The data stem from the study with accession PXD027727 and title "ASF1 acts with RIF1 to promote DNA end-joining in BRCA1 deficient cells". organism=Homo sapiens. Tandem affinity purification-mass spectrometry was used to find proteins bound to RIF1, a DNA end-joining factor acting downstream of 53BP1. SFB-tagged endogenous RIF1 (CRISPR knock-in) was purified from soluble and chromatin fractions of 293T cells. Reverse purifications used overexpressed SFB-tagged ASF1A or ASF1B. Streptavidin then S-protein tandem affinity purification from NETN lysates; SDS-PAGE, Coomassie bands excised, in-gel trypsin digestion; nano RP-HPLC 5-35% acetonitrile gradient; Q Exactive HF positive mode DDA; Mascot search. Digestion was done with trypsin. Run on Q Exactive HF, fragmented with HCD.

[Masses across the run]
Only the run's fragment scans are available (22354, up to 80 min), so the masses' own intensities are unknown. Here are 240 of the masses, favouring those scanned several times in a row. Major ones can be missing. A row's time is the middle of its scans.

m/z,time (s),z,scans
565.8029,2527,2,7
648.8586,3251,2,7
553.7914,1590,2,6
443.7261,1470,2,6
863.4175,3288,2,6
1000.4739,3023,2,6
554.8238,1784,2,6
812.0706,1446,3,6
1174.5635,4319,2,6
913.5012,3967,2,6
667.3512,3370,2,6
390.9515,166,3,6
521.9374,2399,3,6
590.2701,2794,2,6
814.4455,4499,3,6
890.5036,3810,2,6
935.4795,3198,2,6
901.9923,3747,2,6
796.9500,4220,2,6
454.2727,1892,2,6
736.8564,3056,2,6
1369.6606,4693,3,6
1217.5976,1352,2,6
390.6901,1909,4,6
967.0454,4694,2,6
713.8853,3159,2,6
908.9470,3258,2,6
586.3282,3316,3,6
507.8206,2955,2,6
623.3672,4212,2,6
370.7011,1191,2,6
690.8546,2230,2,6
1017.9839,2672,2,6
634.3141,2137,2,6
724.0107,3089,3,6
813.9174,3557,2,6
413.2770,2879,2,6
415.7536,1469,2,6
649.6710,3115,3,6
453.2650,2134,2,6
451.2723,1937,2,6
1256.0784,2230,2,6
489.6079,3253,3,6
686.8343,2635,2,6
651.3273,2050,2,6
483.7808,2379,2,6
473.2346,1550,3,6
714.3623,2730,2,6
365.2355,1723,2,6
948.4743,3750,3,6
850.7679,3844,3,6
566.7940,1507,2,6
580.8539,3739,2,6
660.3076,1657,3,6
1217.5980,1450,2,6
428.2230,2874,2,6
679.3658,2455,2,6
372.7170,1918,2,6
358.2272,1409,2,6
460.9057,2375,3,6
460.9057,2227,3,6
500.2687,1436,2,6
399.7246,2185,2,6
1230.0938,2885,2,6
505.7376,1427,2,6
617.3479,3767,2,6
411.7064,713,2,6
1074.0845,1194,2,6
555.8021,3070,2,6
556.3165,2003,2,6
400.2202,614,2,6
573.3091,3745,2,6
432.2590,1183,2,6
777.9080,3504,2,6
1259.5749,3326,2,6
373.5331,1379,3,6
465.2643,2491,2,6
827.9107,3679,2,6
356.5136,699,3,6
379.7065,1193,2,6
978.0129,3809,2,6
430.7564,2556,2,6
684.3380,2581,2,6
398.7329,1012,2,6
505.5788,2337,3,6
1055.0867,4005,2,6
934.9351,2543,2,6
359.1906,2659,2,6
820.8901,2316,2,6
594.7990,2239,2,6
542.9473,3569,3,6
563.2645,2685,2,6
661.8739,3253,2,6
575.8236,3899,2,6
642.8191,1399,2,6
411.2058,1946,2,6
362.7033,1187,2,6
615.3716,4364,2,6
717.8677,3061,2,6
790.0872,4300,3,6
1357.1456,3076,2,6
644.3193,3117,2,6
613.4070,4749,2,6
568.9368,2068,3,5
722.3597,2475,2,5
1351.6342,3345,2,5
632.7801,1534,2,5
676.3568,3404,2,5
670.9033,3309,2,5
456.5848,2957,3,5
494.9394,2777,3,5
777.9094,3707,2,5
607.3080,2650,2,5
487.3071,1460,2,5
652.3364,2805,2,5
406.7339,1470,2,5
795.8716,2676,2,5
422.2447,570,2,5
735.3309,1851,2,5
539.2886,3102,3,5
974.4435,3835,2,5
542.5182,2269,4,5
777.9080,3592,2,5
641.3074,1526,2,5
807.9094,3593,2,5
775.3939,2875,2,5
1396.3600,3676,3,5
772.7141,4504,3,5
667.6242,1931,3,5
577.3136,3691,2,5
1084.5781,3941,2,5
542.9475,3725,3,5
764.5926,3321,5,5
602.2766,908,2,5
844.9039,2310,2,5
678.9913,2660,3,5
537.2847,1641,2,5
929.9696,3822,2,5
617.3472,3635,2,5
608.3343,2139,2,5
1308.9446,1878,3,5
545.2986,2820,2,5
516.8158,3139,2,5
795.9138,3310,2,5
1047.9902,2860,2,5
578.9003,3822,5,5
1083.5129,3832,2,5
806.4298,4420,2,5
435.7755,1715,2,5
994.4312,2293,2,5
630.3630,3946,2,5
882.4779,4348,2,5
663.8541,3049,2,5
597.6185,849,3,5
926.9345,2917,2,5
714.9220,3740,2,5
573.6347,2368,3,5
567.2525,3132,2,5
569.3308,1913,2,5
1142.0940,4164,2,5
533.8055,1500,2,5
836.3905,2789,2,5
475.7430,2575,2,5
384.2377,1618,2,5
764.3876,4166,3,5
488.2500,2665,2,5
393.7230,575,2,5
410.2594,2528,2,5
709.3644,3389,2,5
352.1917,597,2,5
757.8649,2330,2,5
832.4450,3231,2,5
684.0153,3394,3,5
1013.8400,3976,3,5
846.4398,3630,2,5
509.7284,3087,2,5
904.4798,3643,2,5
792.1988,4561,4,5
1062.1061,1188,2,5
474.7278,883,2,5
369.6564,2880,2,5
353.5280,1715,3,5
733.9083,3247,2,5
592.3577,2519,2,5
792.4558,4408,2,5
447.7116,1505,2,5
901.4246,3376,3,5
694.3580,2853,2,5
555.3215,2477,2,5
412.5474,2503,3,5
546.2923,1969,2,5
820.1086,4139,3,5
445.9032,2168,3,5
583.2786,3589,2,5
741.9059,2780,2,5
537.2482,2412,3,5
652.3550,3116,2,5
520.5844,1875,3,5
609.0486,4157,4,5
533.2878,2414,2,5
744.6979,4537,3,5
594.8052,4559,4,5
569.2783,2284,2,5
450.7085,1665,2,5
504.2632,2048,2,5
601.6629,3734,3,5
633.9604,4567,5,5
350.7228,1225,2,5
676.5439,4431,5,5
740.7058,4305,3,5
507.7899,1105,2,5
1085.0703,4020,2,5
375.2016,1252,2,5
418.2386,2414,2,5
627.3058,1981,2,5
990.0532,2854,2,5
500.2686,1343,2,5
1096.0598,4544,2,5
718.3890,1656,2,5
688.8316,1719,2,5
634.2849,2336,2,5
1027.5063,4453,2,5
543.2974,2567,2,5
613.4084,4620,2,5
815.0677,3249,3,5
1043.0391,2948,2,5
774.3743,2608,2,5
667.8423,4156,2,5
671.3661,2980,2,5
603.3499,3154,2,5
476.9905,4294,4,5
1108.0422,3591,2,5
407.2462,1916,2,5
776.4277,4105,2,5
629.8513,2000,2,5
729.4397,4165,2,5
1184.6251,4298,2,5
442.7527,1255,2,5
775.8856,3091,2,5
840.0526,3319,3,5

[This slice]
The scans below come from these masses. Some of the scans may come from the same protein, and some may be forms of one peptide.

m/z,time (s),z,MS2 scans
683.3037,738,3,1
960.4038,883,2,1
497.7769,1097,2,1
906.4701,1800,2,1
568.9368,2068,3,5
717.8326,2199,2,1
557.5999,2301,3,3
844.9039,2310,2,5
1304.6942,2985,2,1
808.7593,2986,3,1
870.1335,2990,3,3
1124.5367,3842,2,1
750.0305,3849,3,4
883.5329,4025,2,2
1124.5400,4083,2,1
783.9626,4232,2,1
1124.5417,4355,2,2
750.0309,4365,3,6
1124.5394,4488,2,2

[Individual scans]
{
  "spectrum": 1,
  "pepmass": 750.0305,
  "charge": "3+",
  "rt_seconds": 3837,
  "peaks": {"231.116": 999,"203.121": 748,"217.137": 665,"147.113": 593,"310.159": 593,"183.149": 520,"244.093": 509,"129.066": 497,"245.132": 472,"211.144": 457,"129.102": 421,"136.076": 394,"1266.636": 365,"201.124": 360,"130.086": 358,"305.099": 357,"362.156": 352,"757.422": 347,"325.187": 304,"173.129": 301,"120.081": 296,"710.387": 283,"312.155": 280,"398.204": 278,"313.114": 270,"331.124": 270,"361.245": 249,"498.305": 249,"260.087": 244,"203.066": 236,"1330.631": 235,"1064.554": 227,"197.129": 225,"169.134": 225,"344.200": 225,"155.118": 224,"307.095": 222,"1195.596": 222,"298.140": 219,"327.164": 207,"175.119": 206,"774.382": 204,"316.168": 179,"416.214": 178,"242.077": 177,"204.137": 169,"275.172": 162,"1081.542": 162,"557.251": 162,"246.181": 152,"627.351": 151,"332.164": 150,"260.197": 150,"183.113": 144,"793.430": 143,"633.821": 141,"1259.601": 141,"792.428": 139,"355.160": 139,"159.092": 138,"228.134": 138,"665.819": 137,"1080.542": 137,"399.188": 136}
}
Best match: AGDSLMVMIAMK(bio)M(ox)EHTIK, 0.85
Protein: Methylcrotonoyl-CoA carboxylase subunit alpha, mitochondrial (MCCC1, Q96RQ3)
Identified fragments: y1 at 147.113, b3 at 244.093, b2 at 129.066, y1-H2O at 129.102, y9-CH4SO at 1266.636, y1-NH3 at 130.086, internal MVM at 362.156, y6-CH4SO at 710.387, b4-H2O at 313.114, b4 at 331.124, y3 at 361.245, y4 at 498.305, internal GDS at 260.087, y9 at 1330.631, y7-CH4SO at 1064.554, internal LMV at 344.200, y8-CH4SO at 1195.596, y6 at 774.382, internal MIA at 316.168, internal GDS-H2O at 242.077, y5 at 627.351, internal SLM at 332.164, y2 at 260.197, y9-CH4SO 2+ at 633.821, y8 at 1259.601, y9 2+ at 665.819

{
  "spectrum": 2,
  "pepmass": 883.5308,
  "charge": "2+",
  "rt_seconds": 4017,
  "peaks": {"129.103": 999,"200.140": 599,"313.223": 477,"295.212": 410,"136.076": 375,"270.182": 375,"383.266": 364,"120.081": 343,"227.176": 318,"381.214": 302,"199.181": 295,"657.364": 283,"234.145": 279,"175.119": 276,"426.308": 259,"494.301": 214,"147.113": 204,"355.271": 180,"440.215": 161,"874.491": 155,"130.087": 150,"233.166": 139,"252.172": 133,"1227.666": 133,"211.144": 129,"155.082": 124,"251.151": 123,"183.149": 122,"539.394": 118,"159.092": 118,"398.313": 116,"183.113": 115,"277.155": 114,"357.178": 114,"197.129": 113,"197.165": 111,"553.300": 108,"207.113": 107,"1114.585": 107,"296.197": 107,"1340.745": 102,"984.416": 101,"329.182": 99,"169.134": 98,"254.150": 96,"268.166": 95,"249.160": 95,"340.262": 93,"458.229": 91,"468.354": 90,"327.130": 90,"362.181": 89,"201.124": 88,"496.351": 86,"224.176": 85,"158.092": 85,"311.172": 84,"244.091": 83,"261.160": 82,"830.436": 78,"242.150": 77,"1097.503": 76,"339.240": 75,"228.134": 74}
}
Best match: AKLIILENTIYLFSK, 0.99
Protein: Methylcrotonoyl-CoA carboxylase subunit alpha, mitochondrial (MCCC1, Q96RQ3)
Identified fragments: y1-H2O at 129.103, b2 at 200.140, b3 at 313.223, b3-H2O at 295.212, imm. Y at 136.076, imm. F at 120.081, internal LI at 227.176, y3 at 381.214, internal LI-CO at 199.181, y5 at 657.364, y2 at 234.145, b4 at 426.308, y4 at 494.301, y1 at 147.113, internal KLI at 355.271, y1-NH3 at 130.087, internal LF-CO at 233.166, y10 at 1227.666, b5 at 539.394, a4 at 398.313, b2-NH3 at 183.113, internal IY at 277.155, internal LEN at 357.178, y9 at 1114.585, b3-NH3 at 296.197, y11 at 1340.745, internal NTI at 329.182, internal IY-CO at 249.160, internal LII at 340.262, internal LENT at 458.229, internal KLII at 468.354, internal NTI-H2O at 311.172, internal EN at 244.091, internal LF at 261.160

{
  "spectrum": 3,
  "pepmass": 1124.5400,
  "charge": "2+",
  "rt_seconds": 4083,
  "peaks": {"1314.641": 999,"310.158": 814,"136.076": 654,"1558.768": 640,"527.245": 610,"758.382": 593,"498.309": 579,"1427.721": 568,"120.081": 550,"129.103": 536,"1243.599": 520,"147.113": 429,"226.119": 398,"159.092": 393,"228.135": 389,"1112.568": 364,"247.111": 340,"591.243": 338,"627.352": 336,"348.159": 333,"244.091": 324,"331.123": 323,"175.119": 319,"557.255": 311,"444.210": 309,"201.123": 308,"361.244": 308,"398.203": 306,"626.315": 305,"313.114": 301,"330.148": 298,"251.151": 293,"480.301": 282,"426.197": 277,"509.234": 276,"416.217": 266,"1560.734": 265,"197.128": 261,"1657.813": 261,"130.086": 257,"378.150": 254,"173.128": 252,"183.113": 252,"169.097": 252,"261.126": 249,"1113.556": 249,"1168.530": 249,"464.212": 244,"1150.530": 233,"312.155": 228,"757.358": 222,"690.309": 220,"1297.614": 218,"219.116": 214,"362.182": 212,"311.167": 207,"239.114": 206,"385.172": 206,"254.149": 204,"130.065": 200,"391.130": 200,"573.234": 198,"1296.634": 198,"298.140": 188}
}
Same neutral mass as scan 1, at another charge, but 4 min later. A modification may sit on another residue here, which would move the fragments between the two sites. Recurring here: that scan's b3, b4, y1, y3, y4 and y5.
Best match: AGDSLM(ox)VMIAMK(bio)MEHTIK, 0.90
Protein: Methylcrotonoyl-CoA carboxylase subunit alpha, mitochondrial (MCCC1, Q96RQ3)
Identified fragments: y9 at 1314.641, y11 at 1558.768, b6-CH4SO at 527.245, y6 at 758.382, y4 at 498.309, y10 at 1427.721, y1-H2O at 129.103, y8 at 1243.599, y1 at 147.113, y7 at 1112.568, internal M(ox)V at 247.111, b6 at 591.243, y5 at 627.352, internal SLM(ox) at 348.159, b3 at 244.091, b4 at 331.123, internal AMK(bio) at 557.255, b5 at 444.210, internal SL at 201.123, y3 at 361.244, b7-CH4SO at 626.315, b4-H2O at 313.114, internal SLM(ox)-H2O at 330.148, y4-H2O at 480.301, b5-H2O at 426.197, a5 at 416.217, y12 at 1657.813, y1-NH3 at 130.086, internal M(ox)VM at 378.150, internal SL-CO at 173.128, internal SL-H2O at 183.113, internal LM(ox) at 261.126, b8-CH4SO at 757.358, b7 at 690.309, y9-NH3 at 1297.614, internal M(ox)V-CO at 219.116, internal HT at 239.114, b6-H2O at 573.234, y9-H2O at 1296.634

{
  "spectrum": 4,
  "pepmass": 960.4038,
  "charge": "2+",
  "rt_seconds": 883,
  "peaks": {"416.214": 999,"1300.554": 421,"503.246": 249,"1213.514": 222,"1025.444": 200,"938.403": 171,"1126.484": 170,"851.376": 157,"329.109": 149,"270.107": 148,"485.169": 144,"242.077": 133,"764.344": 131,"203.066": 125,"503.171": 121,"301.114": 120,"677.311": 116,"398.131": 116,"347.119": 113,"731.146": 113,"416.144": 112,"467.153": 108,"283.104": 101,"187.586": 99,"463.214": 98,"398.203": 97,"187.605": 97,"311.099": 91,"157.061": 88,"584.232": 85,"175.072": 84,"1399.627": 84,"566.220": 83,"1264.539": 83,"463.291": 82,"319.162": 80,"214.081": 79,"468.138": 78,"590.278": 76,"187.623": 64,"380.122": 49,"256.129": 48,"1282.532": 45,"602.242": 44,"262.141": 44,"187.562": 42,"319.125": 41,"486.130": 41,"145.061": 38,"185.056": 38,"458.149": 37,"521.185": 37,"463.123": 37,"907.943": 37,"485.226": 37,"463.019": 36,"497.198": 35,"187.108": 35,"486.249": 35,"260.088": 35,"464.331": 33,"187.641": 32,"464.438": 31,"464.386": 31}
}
Best match: DSGSSSVSSTSSSSSSSPGDK, 0.99
Protein: Zinc finger protein 703 (ZNF703, Q9H7S9)
Identified fragments: y4 at 416.214, y14 at 1300.554, y5 at 503.246, y13 at 1213.514, y11 at 1025.444, y10 at 938.403, y12 at 1126.484, y9 at 851.376, b4-H2O at 329.109, internal PGD at 270.107, b3-H2O at 242.077, y8 at 764.344, b2 at 203.066, b6-H2O at 503.171, y7 at 677.311, b4 at 347.119, b5-H2O at 416.144, y4-H2O at 398.203, a2 at 175.072, y15 at 1399.627, y3 at 319.162, y6 at 590.278, y14-H2O at 1282.532, b7-H2O at 602.242, y2 at 262.141, a4 at 319.125, internal SG at 145.061, b2-H2O at 185.056, b6 at 521.185, internal SV at 187.108, b3 at 260.088

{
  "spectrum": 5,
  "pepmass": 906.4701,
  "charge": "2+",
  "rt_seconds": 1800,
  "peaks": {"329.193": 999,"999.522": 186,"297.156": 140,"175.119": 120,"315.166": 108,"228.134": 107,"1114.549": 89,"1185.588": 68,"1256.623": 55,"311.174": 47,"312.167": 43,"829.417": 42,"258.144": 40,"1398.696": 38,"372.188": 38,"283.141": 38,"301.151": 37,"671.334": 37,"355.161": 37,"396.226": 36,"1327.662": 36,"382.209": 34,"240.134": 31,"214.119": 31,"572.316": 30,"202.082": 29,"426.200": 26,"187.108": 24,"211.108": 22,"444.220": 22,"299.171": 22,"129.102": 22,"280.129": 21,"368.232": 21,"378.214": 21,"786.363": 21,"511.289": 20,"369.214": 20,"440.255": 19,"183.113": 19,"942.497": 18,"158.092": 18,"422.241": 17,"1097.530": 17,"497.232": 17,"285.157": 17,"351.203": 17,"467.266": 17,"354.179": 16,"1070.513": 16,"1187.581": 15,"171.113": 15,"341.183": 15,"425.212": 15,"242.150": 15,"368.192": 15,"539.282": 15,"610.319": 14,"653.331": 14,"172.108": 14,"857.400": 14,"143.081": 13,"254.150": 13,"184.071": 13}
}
Best match: LNSVAAAAN(deam)GLGAEKDPGR, 0.99
Protein: Zinc finger protein 703 (ZNF703, Q9H7S9)
Identified fragments: y3 at 329.193, y10 at 999.522, b3-H2O at 297.156, y1 at 175.119, b3 at 315.166, b2 at 228.134, y11 at 1114.549, y12 at 1185.588, y13 at 1256.623, y3-NH3 at 312.167, y8 at 829.417, internal EK at 258.144, y15 at 1398.696, internal NSVA at 372.188, internal NSV-H2O at 283.141, internal NSV at 301.151, b4-H2O at 396.226, y14 at 1327.662, internal EK-H2O at 240.134, internal AAA at 214.119, y5 at 572.316, internal NS at 202.082, internal SV at 187.108, b2-NH3 at 211.108, y4 at 444.220, internal GLGA at 299.171, y9 at 942.497, y1-NH3 at 158.092, y11-NH3 at 1097.530, internal AAAA at 285.157, b5-H2O at 467.266, internal VA at 171.113, internal KDP at 341.183, internal VAA at 242.150, b6-NH3 at 539.282, b7-NH3 at 610.319, internal AA at 143.081, internal NS-H2O at 184.071

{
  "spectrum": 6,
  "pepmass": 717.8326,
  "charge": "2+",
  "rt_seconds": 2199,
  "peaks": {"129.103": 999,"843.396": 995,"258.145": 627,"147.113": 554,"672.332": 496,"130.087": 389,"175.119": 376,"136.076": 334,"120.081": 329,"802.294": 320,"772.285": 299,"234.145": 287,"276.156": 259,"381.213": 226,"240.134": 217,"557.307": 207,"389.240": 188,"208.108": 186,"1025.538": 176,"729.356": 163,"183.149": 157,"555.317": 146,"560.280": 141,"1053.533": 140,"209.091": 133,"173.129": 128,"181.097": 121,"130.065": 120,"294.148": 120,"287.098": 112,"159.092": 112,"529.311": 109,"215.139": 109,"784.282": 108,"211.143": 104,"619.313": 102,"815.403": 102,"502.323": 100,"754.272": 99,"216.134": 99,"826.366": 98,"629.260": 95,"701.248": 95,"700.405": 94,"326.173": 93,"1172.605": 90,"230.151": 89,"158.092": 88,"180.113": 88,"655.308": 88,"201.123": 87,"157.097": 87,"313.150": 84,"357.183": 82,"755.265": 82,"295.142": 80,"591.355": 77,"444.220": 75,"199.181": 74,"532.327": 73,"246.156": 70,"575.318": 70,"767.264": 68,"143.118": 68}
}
Best match: KSFNDDAMLIEK with an aluminium ion in place of three protons (+23.958 Da) (unlocalised), 0.90
Protein: Methylcrotonoyl-CoA carboxylase subunit alpha, mitochondrial (MCCC1, Q96RQ3)
Identified fragments: y1-H2O at 129.103, y2-H2O at 258.145, y1 at 147.113, y1-NH3 at 130.087, imm. F at 120.081, b7 at 802.294, y2 at 276.156, y3 at 389.240, b7-H2O at 784.282, y4 at 502.323, b2 at 216.134, y7-NH3 at 826.366

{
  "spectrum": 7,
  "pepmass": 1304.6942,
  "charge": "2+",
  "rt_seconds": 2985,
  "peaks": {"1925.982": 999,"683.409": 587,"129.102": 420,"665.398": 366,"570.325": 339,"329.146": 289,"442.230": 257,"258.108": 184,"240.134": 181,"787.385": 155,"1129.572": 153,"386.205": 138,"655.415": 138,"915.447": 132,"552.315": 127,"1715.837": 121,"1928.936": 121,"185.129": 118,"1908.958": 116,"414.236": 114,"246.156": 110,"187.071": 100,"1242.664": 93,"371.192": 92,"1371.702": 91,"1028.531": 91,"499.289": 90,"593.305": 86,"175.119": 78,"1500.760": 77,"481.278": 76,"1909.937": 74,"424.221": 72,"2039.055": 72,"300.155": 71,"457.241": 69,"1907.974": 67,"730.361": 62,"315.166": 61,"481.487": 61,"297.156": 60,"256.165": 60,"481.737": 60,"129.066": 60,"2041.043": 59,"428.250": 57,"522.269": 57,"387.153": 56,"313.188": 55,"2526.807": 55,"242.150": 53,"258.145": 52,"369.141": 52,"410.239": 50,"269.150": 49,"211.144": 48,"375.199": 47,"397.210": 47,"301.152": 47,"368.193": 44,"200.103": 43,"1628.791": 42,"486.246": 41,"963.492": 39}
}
Best match: IAAGEKIPLSQEEITLQGHAFEAR, 0.99
Protein: Methylcrotonoyl-CoA carboxylase subunit alpha, mitochondrial (MCCC1, Q96RQ3)
Identified fragments: y17 at 1925.982, b7 at 683.409, b7-H2O at 665.398, b6 at 570.325, internal AAGE at 329.146, b5 at 442.230, internal QE at 258.108, internal EK-H2O at 240.134, y7 at 787.385, y10 at 1129.572, internal AGEK at 386.205, a7 at 655.415, y8 at 915.447, b6-H2O at 552.315, y15 at 1715.837, b2 at 185.129, y17-NH3 at 1908.958, a5 at 414.236, y2 at 246.156, internal GE at 187.071, y11 at 1242.664, y12 at 1371.702, y9 at 1028.531, y5 at 593.305, y1 at 175.119, y13 at 1500.760, b5-H2O at 424.221, y18 at 2039.055, y17-H2O at 1907.974, y6 at 730.361, internal GEK at 315.166, internal GEK-H2O at 297.156, b3 at 256.165, internal AG at 129.066, internal GEKI at 428.250, y4 at 522.269, internal QEE at 387.153, b4 at 313.188, internal LQ at 242.150, internal EK at 258.145, internal QEE-H2O at 369.141, internal IP at 211.144, y3 at 375.199, internal AAG at 200.103, y14 at 1628.791, y17 2+ at 963.492

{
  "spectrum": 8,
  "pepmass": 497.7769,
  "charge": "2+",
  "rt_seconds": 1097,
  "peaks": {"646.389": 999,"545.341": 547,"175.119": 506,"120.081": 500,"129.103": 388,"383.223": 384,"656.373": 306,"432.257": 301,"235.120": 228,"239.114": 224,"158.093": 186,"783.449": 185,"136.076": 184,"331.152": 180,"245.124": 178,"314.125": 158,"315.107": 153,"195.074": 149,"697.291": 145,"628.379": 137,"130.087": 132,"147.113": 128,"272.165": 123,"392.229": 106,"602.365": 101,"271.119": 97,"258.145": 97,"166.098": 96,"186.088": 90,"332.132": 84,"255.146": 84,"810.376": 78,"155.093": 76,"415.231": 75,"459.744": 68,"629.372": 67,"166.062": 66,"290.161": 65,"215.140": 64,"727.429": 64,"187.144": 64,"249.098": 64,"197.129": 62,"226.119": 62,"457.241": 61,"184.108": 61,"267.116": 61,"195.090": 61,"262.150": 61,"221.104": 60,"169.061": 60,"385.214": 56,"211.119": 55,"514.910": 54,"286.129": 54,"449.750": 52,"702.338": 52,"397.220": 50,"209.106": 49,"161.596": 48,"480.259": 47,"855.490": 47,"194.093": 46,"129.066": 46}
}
Best match: NPHTLGLSR, 0.99
Protein: Zinc finger protein 703 (ZNF703, Q9H7S9)
Identified fragments: y6 at 646.389, y5 at 545.341, y1 at 175.119, y7-H2O 2+ at 383.223, y4 at 432.257, internal PH at 235.120, internal HT at 239.114, y1-NH3 at 158.093, y7 at 783.449, b3-H2O at 331.152, y2-NH3 at 245.124, b2-NH3 at 195.074, y6-H2O at 628.379, y7 2+ at 392.229, internal GLS at 258.145, b3-NH3 at 332.132, y4-NH3 at 415.231, internal TL at 215.140, internal TL-CO at 187.144, internal TL-H2O at 197.129, a2 at 184.108, y2 at 262.150, internal HT-H2O at 221.104, internal HT-CO at 211.119, b2-H2O at 194.093

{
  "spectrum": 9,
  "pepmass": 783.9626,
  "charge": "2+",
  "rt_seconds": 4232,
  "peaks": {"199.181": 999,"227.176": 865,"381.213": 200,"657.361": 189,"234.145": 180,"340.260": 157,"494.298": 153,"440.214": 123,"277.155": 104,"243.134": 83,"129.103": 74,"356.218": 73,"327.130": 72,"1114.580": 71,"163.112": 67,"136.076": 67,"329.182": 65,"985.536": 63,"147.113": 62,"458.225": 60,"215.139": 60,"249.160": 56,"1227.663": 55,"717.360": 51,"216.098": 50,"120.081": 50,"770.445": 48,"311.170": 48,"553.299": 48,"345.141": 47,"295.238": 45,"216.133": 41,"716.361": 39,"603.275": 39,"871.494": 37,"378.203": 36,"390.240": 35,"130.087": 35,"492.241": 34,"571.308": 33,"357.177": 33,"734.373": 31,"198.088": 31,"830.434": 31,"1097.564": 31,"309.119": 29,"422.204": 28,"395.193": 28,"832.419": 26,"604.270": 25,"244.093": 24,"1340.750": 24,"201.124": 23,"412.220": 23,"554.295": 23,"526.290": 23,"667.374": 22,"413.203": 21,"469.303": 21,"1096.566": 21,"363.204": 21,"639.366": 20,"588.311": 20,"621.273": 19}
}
Against scan 2, the neutral mass is about 199.14 Da lighter. Recurring here: that scan's y1, y2, y3, y4, y5, y9, y10 and y11. Moved by the same mass: scan 2's b4 to 227.176 (b2 here), b5 to 340.260 (b3 here).
Best match: LIILENTIYLFSK, 0.99
Protein: Methylcrotonoyl-CoA carboxylase subunit alpha, mitochondrial (MCCC1, Q96RQ3)
Identified fragments: a2 at 199.181, b2 at 227.176, y3 at 381.213, y5 at 657.361, y2 at 234.145, b3 at 340.260, y4 at 494.298, internal IY at 277.155, internal LE at 243.134, y1-H2O at 129.103, internal ILE at 356.218, internal ENT-H2O at 327.130, y9 at 1114.580, imm. Y at 136.076, internal NTI at 329.182, y8 at 985.536, y1 at 147.113, internal LENT at 458.225, internal TI at 215.139, internal IY-CO at 249.160, y10 at 1227.663, internal NT at 216.098, imm. F at 120.081, y6 at 770.445, internal NTI-H2O at 311.170, internal ENT at 345.141, y2-H2O at 216.133, y7 at 871.494, internal TIY at 378.203, internal IYL at 390.240, y1-NH3 at 130.087, internal LEN at 357.177, internal NT-H2O at 198.088, internal EN at 244.093, y11 at 1340.750, internal IILE at 469.303, y9-H2O at 1096.566, y3-H2O at 363.204

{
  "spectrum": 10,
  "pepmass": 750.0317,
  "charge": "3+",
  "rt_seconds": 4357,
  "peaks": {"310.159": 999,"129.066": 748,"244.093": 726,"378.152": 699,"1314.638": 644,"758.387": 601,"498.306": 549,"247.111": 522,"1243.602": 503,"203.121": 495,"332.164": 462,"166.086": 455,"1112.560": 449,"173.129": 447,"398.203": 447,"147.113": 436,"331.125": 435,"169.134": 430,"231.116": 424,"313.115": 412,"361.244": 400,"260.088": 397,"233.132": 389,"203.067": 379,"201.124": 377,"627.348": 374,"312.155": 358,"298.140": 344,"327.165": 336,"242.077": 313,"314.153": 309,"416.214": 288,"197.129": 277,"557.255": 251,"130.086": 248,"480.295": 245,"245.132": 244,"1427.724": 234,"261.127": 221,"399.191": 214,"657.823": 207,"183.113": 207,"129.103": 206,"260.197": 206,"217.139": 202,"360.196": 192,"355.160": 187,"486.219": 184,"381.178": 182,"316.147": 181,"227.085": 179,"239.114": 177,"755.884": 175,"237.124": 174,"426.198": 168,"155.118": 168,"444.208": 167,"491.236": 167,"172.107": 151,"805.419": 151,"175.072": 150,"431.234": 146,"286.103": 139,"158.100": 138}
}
Same precursor as scan 1, but 9 min later. A modification may sit on another residue here, which would move the fragments between the two sites. The peaks in common include that scan's b2, b3, b4, y1, y2, y3, y4 and y5.
Best match: AGDSLMVM(ox)IAMK(bio)MEHTIK, 0.60; alternatively AGDSLM(ox)VMIAMK(bio)MEHTIK, 0.30
Protein: Methylcrotonoyl-CoA carboxylase subunit alpha, mitochondrial (MCCC1, Q96RQ3)
Identified fragments, assuming the first: b2 at 129.066, b3 at 244.093, internal MVM(ox) at 378.152, y9 at 1314.638, y6 at 758.387, y4 at 498.306, y8 at 1243.602, internal SLM at 332.164, y7 at 1112.560, y1 at 147.113, b4 at 331.125, b4-H2O at 313.115, y3 at 361.244, internal GDS at 260.088, y5 at 627.348, internal GDS-H2O at 242.077, internal SLM-H2O at 314.153, a5 at 416.214, internal AMK(bio) at 557.255, y1-NH3 at 130.086, y4-H2O at 480.295, y10 at 1427.724, y9 2+ at 657.823, y1-H2O at 129.103, y2 at 260.197, internal VM(ox)I at 360.196, b5-H2O at 426.198, b5 at 444.208, internal LMVM(ox) at 491.236, internal SLMV at 431.234

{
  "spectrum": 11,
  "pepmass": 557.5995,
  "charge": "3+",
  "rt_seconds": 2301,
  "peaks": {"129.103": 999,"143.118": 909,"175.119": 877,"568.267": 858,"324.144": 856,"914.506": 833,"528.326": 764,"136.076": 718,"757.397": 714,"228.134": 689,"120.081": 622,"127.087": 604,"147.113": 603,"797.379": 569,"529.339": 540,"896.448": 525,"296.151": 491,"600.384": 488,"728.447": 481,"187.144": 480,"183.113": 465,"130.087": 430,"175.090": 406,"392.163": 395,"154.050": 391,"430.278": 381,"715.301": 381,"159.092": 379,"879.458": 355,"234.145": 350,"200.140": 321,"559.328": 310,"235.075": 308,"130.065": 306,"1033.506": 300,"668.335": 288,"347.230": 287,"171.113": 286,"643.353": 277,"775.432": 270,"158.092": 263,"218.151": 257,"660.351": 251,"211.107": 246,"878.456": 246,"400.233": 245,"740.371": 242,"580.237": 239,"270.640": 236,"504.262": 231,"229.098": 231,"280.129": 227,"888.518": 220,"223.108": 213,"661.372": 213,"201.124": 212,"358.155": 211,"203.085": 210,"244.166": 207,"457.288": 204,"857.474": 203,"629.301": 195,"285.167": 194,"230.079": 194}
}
Best match: QGD(-h2o)EVSVHYDPMIAK, 0.15; alternatively QGDEVS(-h2o)VHYDPMIAK, 0.15
Protein: Methylcrotonoyl-CoA carboxylase subunit alpha, mitochondrial (MCCC1, Q96RQ3), if the peptide is right
Identified fragments, assuming the first: y1-H2O at 129.103, imm. Y at 136.076, y1 at 147.113, y1-NH3 at 130.087, y2-H2O at 200.140, y5 at 559.328, a2 at 158.092, y2 at 218.151, b6-H2O at 580.237, y2-NH3 at 201.124

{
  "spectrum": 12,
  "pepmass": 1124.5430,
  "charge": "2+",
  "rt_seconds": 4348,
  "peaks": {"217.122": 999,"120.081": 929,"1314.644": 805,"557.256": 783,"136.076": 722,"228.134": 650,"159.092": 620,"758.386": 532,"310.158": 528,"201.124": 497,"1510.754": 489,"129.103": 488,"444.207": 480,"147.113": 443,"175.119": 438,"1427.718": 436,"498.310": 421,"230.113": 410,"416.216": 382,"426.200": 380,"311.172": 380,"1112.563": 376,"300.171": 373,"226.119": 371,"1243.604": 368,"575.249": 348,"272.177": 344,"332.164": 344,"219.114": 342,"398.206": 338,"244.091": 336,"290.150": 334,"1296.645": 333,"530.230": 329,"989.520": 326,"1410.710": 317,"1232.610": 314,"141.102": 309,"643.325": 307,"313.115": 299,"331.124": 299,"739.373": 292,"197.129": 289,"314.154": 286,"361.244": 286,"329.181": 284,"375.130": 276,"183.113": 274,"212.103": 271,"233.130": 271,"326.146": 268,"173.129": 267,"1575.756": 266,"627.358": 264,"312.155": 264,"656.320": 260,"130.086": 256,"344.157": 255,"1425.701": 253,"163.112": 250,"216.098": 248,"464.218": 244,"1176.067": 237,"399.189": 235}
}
Same neutral mass as scan 1, at another charge, but 9 min later. A modification may sit on another residue here, which would move the fragments between the two sites. The peaks in common include that scan's b3, b4, y1, y3, y4 and y5.
Best match: AGDSLMVM(ox)IAMK(bio)MEHTIK, 0.90
Protein: Methylcrotonoyl-CoA carboxylase subunit alpha, mitochondrial (MCCC1, Q96RQ3)
Identified fragments: y9 at 1314.644, internal AMK(bio) at 557.256, y6 at 758.386, y11-CH4SO at 1510.754, y1-H2O at 129.103, b5 at 444.207, y1 at 147.113, y10 at 1427.718, y4 at 498.310, a5 at 416.216, b5-H2O at 426.200, y7 at 1112.563, y8 at 1243.604, b6 at 575.249, internal SLM at 332.164, b3 at 244.091, y9-H2O at 1296.645, y10-NH3 at 1410.710, b4-H2O at 313.115, b4 at 331.124, internal SLM-H2O at 314.154, y3 at 361.244, y5 at 627.358, y1-NH3 at 130.086, a3 at 216.098

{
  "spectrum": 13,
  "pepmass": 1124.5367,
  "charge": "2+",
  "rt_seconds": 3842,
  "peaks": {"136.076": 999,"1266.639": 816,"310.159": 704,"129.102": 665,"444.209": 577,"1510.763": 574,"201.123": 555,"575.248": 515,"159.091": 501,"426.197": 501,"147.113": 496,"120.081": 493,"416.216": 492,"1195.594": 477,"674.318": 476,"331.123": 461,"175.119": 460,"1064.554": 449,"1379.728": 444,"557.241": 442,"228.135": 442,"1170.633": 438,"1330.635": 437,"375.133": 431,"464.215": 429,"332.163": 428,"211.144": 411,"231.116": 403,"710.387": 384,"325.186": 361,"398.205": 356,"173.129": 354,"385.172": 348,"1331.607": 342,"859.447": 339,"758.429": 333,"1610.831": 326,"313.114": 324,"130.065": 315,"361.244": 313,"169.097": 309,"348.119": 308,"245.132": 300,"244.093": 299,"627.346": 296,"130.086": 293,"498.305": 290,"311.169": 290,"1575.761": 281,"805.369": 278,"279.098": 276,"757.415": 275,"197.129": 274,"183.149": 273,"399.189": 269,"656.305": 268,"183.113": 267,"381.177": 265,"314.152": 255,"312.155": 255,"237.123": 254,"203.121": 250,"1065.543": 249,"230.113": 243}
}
The same precursor as scan 3, but 4 min earlier. A modification may sit on another residue here, which would move the fragments between the two sites. Shared peaks include scan 3's b3, b4, b5, y1, y3, y4 and y5.
Best match: AGDSLMVMIAM(ox)K(bio)MEHTIK, 0.50; alternatively AGDSLMVMIAMK(bio)M(ox)EHTIK, 0.35
Protein: Methylcrotonoyl-CoA carboxylase subunit alpha, mitochondrial (MCCC1, Q96RQ3)
Identified fragments, assuming the first: y9-CH4SO at 1266.639, y1-H2O at 129.102, b5 at 444.209, y11-CH4SO at 1510.763, b6 at 575.248, b5-H2O at 426.197, y1 at 147.113, a5 at 416.216, y8-CH4SO at 1195.594, b7 at 674.318, b4 at 331.123, b6-H2O at 557.241, y9 at 1330.635, internal SLM at 332.163, b4-H2O at 313.114, y3 at 361.244, b3 at 244.093, y5 at 627.346, y1-NH3 at 130.086, y4 at 498.305, b8 at 805.369, b7-H2O at 656.305, internal SLM-H2O at 314.152

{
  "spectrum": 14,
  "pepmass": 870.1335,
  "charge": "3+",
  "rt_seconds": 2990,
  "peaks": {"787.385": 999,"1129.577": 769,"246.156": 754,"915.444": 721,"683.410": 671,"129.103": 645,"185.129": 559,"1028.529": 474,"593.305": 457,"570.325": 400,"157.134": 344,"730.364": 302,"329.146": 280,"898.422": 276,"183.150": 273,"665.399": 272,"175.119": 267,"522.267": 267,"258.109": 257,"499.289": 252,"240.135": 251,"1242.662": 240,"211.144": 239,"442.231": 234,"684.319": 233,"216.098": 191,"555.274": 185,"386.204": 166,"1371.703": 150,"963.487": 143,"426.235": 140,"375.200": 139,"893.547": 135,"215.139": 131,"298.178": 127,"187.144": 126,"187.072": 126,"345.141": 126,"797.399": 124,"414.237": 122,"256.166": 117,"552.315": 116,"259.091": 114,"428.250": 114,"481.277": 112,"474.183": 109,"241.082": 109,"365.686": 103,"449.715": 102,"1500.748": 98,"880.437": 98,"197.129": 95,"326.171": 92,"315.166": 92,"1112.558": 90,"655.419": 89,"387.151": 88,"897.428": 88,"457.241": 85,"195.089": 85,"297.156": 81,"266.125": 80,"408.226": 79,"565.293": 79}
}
The same neutral mass as scan 7, in a different charge state and at about the same time. Recurring here: scan 7's y7, y8, y9, y10, y11, y12, y13 and y17 2+.
Best match: IAAGEKIPLSQEEITLQGHAFEAR, 0.99
Protein: Methylcrotonoyl-CoA carboxylase subunit alpha, mitochondrial (MCCC1, Q96RQ3)
Identified fragments: y7 at 787.385, y10 at 1129.577, y2 at 246.156, y8 at 915.444, b7 at 683.410, b2 at 185.129, y9 at 1028.529, y5 at 593.305, b6 at 570.325, a2 at 157.134, y6 at 730.364, internal AAGE at 329.146, y8-NH3 at 898.422, internal IP-CO at 183.150, b7-H2O at 665.399, y1 at 175.119, y4 at 522.267, internal QE at 258.109, y11 at 1242.662, internal IP at 211.144, b5 at 442.231, internal PLSQEE at 684.319, internal SQ at 216.098, internal PLSQE at 555.274, internal AGEK at 386.204, y12 at 1371.703, y17 2+ at 963.487, internal PLSQ at 426.235, y3 at 375.200, b9 at 893.547, internal IT at 215.139, internal PLS at 298.178, internal IT-CO at 187.144, internal GE at 187.072, internal SQE at 345.141, a5 at 414.237, b3 at 256.166, b6-H2O at 552.315, internal EE at 259.091, internal GEKI at 428.250, internal SQEE at 474.183, internal EE-H2O at 241.082, y6 2+ at 365.686, y8-NH3 2+ at 449.715, y13 at 1500.748, internal IT-H2O at 197.129, internal GEK at 315.166, y10-NH3 at 1112.558, a7 at 655.419, internal QEE at 387.151, y8-H2O at 897.428, internal GH at 195.089, y5 2+ at 297.156, internal GHA at 266.125, y10 2+ at 565.293

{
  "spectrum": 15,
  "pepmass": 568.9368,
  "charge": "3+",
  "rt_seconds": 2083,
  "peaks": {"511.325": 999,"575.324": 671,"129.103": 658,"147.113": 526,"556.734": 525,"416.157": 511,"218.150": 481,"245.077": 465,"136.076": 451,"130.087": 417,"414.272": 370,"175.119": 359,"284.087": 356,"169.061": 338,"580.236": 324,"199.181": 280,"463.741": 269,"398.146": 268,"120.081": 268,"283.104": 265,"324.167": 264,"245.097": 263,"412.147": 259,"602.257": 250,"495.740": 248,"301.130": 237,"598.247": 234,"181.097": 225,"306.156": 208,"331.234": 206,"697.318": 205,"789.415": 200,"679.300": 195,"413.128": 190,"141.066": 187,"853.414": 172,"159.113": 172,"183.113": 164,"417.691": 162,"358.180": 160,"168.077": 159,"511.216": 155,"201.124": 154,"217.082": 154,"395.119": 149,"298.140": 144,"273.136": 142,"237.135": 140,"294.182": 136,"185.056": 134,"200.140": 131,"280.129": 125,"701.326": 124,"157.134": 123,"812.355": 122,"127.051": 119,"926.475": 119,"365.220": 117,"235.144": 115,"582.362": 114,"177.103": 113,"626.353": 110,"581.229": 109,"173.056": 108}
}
Best match: QGDEVSVHYDPM(ox)IAK, 0.90
Protein: Methylcrotonoyl-CoA carboxylase subunit alpha, mitochondrial (MCCC1, Q96RQ3)
Identified fragments: y5-CH4SO at 511.325, y5 at 575.324, y1-H2O at 129.103, y1 at 147.113, b10-H2O 2+ at 556.734, internal HYD at 416.157, y2 at 218.150, imm. Y at 136.076, y1-NH3 at 130.087, y4-CH4SO at 414.272, b3-NH3 at 284.087, b2-NH3 at 169.061, y8-CH4SO 2+ at 463.741, b3-H2O at 283.104, internal SVH at 324.167, b4-H2O at 412.147, y8 2+ at 495.740, b6-H2O at 598.247, internal SVH-H2O at 306.156, y3 at 331.234, b7-H2O at 697.318, y7-CH4SO at 789.415, b4-NH3 at 413.128, y7 at 853.414, b8-H2O 2+ at 417.691, internal PM(ox)I at 358.180, b2-H2O at 168.077, b5-H2O at 511.216, y2-NH3 at 201.124, y2-H2O at 200.140, y8-CH4SO at 926.475, y6-CH4SO at 626.353

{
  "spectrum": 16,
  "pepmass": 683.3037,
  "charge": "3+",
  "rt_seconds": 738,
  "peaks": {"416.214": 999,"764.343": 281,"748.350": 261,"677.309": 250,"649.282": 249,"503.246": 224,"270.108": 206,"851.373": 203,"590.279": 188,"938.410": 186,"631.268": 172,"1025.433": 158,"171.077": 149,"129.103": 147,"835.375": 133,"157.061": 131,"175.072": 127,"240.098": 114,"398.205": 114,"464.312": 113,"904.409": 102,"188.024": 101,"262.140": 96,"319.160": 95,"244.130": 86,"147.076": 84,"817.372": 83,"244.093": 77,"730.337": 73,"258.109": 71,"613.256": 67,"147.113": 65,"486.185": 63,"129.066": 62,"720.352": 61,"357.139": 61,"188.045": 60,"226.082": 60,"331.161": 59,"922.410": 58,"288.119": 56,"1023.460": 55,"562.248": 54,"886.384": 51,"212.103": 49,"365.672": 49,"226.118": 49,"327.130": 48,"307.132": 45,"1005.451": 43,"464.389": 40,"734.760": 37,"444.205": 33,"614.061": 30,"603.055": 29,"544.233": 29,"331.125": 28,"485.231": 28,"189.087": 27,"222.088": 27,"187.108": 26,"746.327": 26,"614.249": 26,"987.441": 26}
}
Against scan 4, the neutral mass is about 128.10 Da heavier. The peaks in common include scan 4's y4, y5, y6, y7, y8, y9, y10 and y11. Shifted by that mass: that scan's b2 to 331.161 (b3 here), b6 to 649.282 (b7 here).
Best match: KDSGSSSVSSTSSSSSSSPGDK, 0.99
Protein: Zinc finger protein 703 (ZNF703, Q9H7S9)
Identified fragments: y4 at 416.214, y8 at 764.343, b8 at 748.350, y7 at 677.309, b7 at 649.282, y5 at 503.246, internal PGD at 270.108, y9 at 851.373, y6 at 590.279, y10 at 938.410, b7-H2O at 631.268, y11 at 1025.433, internal ST-H2O at 171.077, y1-H2O at 129.103, b9 at 835.375, internal SS-H2O at 157.061, internal SS at 175.072, y4-H2O at 398.205, b10-H2O at 904.409, y2 at 262.140, y3 at 319.160, b2 at 244.130, internal SS-CO at 147.076, b9-H2O at 817.372, b8-H2O at 730.337, y1 at 147.113, a8 at 720.352, internal SPGD at 357.139, b3 at 331.161, b10 at 922.410, b11 at 1023.460, b6 at 562.248, b8-H2O 2+ at 365.672, b2-H2O at 226.118, b11-H2O at 1005.451, b6-H2O at 544.233, y5-H2O at 485.231, internal ST at 189.087, internal SV at 187.108, y8-H2O at 746.327

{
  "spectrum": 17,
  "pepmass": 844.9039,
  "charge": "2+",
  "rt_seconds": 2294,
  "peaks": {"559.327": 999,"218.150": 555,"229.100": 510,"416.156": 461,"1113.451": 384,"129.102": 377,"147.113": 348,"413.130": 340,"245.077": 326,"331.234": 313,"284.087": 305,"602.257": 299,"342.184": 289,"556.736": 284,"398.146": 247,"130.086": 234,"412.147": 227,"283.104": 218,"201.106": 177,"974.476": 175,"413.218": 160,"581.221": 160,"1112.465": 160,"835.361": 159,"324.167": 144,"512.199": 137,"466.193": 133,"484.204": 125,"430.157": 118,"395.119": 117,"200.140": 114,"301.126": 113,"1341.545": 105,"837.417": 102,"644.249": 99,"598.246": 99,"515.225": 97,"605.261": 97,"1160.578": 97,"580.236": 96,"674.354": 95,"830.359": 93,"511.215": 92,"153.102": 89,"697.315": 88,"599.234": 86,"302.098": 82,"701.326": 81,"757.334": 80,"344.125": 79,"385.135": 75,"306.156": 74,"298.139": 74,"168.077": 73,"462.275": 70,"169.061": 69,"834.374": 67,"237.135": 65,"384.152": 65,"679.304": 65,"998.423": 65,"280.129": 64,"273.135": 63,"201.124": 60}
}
Compared with scan 15, the neutral mass is about 16.00 Da lighter. The peaks in common include scan 15's y1, y2 and y3. Shifted by that mass: scan 15's y5 to 559.327, y7 to 837.417.
Best match: QGDEVSVHYDPMIAK, 0.99
Protein: Methylcrotonoyl-CoA carboxylase subunit alpha, mitochondrial (MCCC1, Q96RQ3)
Identified fragments: y5 at 559.327, y2 at 218.150, internal PM at 229.100, internal HYD at 416.156, b10-NH3 at 1113.451, y1-H2O at 129.102, y1 at 147.113, b4-NH3 at 413.130, internal DE at 245.077, y3 at 331.234, b3-NH3 at 284.087, internal PMI at 342.184, b10-H2O 2+ at 556.736, y1-NH3 at 130.086, b4-H2O at 412.147, b3-H2O at 283.104, internal PM-CO at 201.106, y8 at 974.476, internal PMIA at 413.218, b10-H2O at 1112.465, b8-NH3 at 835.361, internal SVH at 324.167, b5-NH3 at 512.199, b4 at 430.157, y2-H2O at 200.140, b12-NH3 at 1341.545, y7 at 837.417, b6-H2O at 598.246, internal VHYD at 515.225, b11-H2O 2+ at 605.261, y10 at 1160.578, y6 at 674.354, b5-H2O at 511.215, b7-H2O at 697.315, b6-NH3 at 599.234, internal GDE at 302.098, internal DPM at 344.125, internal SVH-H2O at 306.156, b2-H2O at 168.077, y4 at 462.275, b2-NH3 at 169.061, b8-H2O at 834.374, internal VH at 237.135, b9-NH3 at 998.423, y2-NH3 at 201.124

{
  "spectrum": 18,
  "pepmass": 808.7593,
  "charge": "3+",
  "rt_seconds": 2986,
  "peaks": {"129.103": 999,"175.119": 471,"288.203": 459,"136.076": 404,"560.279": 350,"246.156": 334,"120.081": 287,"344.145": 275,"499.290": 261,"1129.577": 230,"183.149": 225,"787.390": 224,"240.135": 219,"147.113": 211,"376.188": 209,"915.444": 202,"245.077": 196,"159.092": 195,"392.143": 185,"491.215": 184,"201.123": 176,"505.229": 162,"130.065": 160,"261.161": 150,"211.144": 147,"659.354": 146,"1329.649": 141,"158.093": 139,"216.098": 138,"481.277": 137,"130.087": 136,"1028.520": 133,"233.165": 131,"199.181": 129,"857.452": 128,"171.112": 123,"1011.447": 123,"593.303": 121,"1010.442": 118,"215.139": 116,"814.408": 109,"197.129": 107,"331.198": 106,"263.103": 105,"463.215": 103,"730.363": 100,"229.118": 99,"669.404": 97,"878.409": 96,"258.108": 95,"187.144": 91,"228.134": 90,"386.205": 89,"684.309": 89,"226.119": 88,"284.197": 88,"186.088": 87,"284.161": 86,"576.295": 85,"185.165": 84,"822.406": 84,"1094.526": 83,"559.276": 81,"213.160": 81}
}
Compared with scan 7, the neutral mass is about 184.12 Da lighter. The peaks in common include scan 7's y1, y2, y5, y6, y7, y8, y9 and y10. Moved by the same mass: that scan's b5 to 258.108 (b3 here), b6 to 386.205 (b4 here), b7 to 499.290 (b5 here).
Best match: AGEKIPLSQEEITLQGHAFEAR, 0.99
Protein: Methylcrotonoyl-CoA carboxylase subunit alpha, mitochondrial (MCCC1, Q96RQ3)
Identified fragments: y1 at 175.119, y2 at 246.156, imm. F at 120.081, b5 at 499.290, y10 at 1129.577, y7 at 787.390, y8 at 915.444, y1-NH3 at 158.093, b5-H2O at 481.277, y9 at 1028.520, y5 at 593.303, y6 at 730.363, b3 at 258.108, b4 at 386.205

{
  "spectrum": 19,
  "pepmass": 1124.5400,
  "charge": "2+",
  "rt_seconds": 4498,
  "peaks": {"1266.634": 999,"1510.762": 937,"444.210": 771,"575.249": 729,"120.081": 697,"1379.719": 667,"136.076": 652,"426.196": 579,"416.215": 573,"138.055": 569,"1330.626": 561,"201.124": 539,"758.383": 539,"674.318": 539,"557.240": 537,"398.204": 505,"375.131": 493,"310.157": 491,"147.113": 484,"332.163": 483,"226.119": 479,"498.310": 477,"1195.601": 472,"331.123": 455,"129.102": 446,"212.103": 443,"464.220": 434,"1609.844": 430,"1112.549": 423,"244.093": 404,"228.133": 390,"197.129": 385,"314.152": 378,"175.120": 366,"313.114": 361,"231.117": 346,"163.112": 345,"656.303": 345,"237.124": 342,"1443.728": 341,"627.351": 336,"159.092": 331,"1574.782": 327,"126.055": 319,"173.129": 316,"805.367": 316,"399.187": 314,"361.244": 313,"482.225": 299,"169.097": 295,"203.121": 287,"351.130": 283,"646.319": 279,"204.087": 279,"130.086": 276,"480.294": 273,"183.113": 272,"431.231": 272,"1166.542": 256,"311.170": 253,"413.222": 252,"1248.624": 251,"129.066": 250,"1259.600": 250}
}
Same precursor as scan 3, but 7 min later. A modification may sit on another residue here, which would move the fragments between the two sites. Shared peaks include scan 3's b4, b5, y1, y3, y4, y5, y6 and y7.
Best match: AGDSLMVMIAM(ox)K(bio)MEHTIK, 0.90
Protein: Methylcrotonoyl-CoA carboxylase subunit alpha, mitochondrial (MCCC1, Q96RQ3)
Identified fragments: y9-CH4SO at 1266.634, y11-CH4SO at 1510.762, b5 at 444.210, b6 at 575.249, y10-CH4SO at 1379.719, b5-H2O at 426.196, a5 at 416.215, y9 at 1330.626, y6 at 758.383, b7 at 674.318, b6-H2O at 557.240, y1 at 147.113, internal SLM at 332.163, y4 at 498.310, y8-CH4SO at 1195.601, b4 at 331.123, y1-H2O at 129.102, y7 at 1112.549, b3 at 244.093, internal SLM-H2O at 314.152, b4-H2O at 313.114, b7-H2O at 656.303, y10 at 1443.728, y5 at 627.351, y11 at 1574.782, b8 at 805.367, y3 at 361.244, a7 at 646.319, y1-NH3 at 130.086, y4-H2O at 480.294, internal SLMV at 431.231, b2 at 129.066, y8 at 1259.600

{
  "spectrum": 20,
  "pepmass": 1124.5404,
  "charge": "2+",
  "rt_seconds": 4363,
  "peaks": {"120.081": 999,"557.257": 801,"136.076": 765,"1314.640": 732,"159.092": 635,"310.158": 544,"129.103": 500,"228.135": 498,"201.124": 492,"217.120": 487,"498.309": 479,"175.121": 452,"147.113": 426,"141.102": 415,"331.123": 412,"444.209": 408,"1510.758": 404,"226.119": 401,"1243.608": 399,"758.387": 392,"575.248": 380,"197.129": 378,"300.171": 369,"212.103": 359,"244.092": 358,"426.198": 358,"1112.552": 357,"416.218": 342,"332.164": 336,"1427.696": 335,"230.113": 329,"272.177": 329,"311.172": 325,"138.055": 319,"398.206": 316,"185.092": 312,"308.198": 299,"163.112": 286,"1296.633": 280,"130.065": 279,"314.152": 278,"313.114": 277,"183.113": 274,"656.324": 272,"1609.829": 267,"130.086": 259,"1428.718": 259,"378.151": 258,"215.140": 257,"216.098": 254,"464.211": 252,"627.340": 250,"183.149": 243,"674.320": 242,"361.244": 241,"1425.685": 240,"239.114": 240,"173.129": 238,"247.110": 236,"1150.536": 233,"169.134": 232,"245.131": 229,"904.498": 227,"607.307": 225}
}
The same precursor as scan 3, but 5 min later. A modification may sit on another residue here, which would move the fragments between the two sites. The peaks in common include that scan's y3, y4, y5, y6, y7, y8, y9 and y10.
Best match: AGDSLMVM(ox)IAMK(bio)MEHTIK, 0.90
Protein: Methylcrotonoyl-CoA carboxylase subunit alpha, mitochondrial (MCCC1, Q96RQ3)
Identified fragments: internal AMK(bio) at 557.257, y9 at 1314.640, y1-H2O at 129.103, y4 at 498.309, y1 at 147.113, b4 at 331.123, b5 at 444.209, y11-CH4SO at 1510.758, y8 at 1243.608, y6 at 758.387, b6 at 575.248, b3 at 244.092, b5-H2O at 426.198, y7 at 1112.552, internal SLM at 332.164, y10 at 1427.696, y9-H2O at 1296.633, internal SLM-H2O at 314.152, b4-H2O at 313.114, y12-CH4SO at 1609.829, y1-NH3 at 130.086, internal MVM(ox) at 378.151, a3 at 216.098, y5 at 627.340, b7 at 674.320, y3 at 361.244

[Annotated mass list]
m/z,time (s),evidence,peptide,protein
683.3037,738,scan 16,KDSGSSSVSSTSSSSSSSPGDK,ZNF703
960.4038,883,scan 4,DSGSSSVSSTSSSSSSSPGDK,ZNF703
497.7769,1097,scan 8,NPHTLGLSR,ZNF703
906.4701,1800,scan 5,LNSVAAAAN(deam)GLGAEKDPGR,ZNF703
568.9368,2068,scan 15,QGDEVSVHYDPM(ox)IAK,MCCC1
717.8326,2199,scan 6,KSFNDDAMLIEK with an aluminium ion in place of three protons (+23.958 Da) (unlocalised),MCCC1
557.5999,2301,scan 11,QGD(-h2o)EVSVHYDPMIAK (only a guess),"MCCC1, if the peptide is right"
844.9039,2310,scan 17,QGDEVSVHYDPMIAK,MCCC1
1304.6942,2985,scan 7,IAAGEKIPLSQEEITLQGHAFEAR,MCCC1
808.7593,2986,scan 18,AGEKIPLSQEEITLQGHAFEAR,MCCC1
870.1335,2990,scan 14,IAAGEKIPLSQEEITLQGHAFEAR,MCCC1
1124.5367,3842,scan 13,AGDSLMVMIAM(ox)K(bio)MEHTIK (site uncertain),MCCC1
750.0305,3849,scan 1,AGDSLMVMIAMK(bio)M(ox)EHTIK,MCCC1
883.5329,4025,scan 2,AKLIILENTIYLFSK,MCCC1
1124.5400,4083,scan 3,AGDSLM(ox)VMIAMK(bio)MEHTIK,MCCC1
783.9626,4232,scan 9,LIILENTIYLFSK,MCCC1
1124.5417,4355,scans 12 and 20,AGDSLMVM(ox)IAMK(bio)MEHTIK,MCCC1
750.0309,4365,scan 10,AGDSLMVM(ox)IAMK(bio)MEHTIK (site uncertain),MCCC1
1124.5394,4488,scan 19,AGDSLMVMIAM(ox)K(bio)MEHTIK,MCCC1

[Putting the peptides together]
- Scans 1, 2, 3, 6, 7, 9, 10, 12, 13, 14, 15, 17, 18, 19 and 20: 7 peptides of Methylcrotonoyl-CoA carboxylase subunit alpha, mitochondrial (MCCC1, Q96RQ3). These scans cover residues 237-248, 362-385, 422-436, 609-623 and 670-687 of its 725 residues. Scan 11 may belong here too.
- Scans 4, 5, 8 and 16: 4 peptides of Zinc finger protein 703 (ZNF703, Q9H7S9). These scans cover residues 110-128, 168-189 and 536-544 of its 590 residues.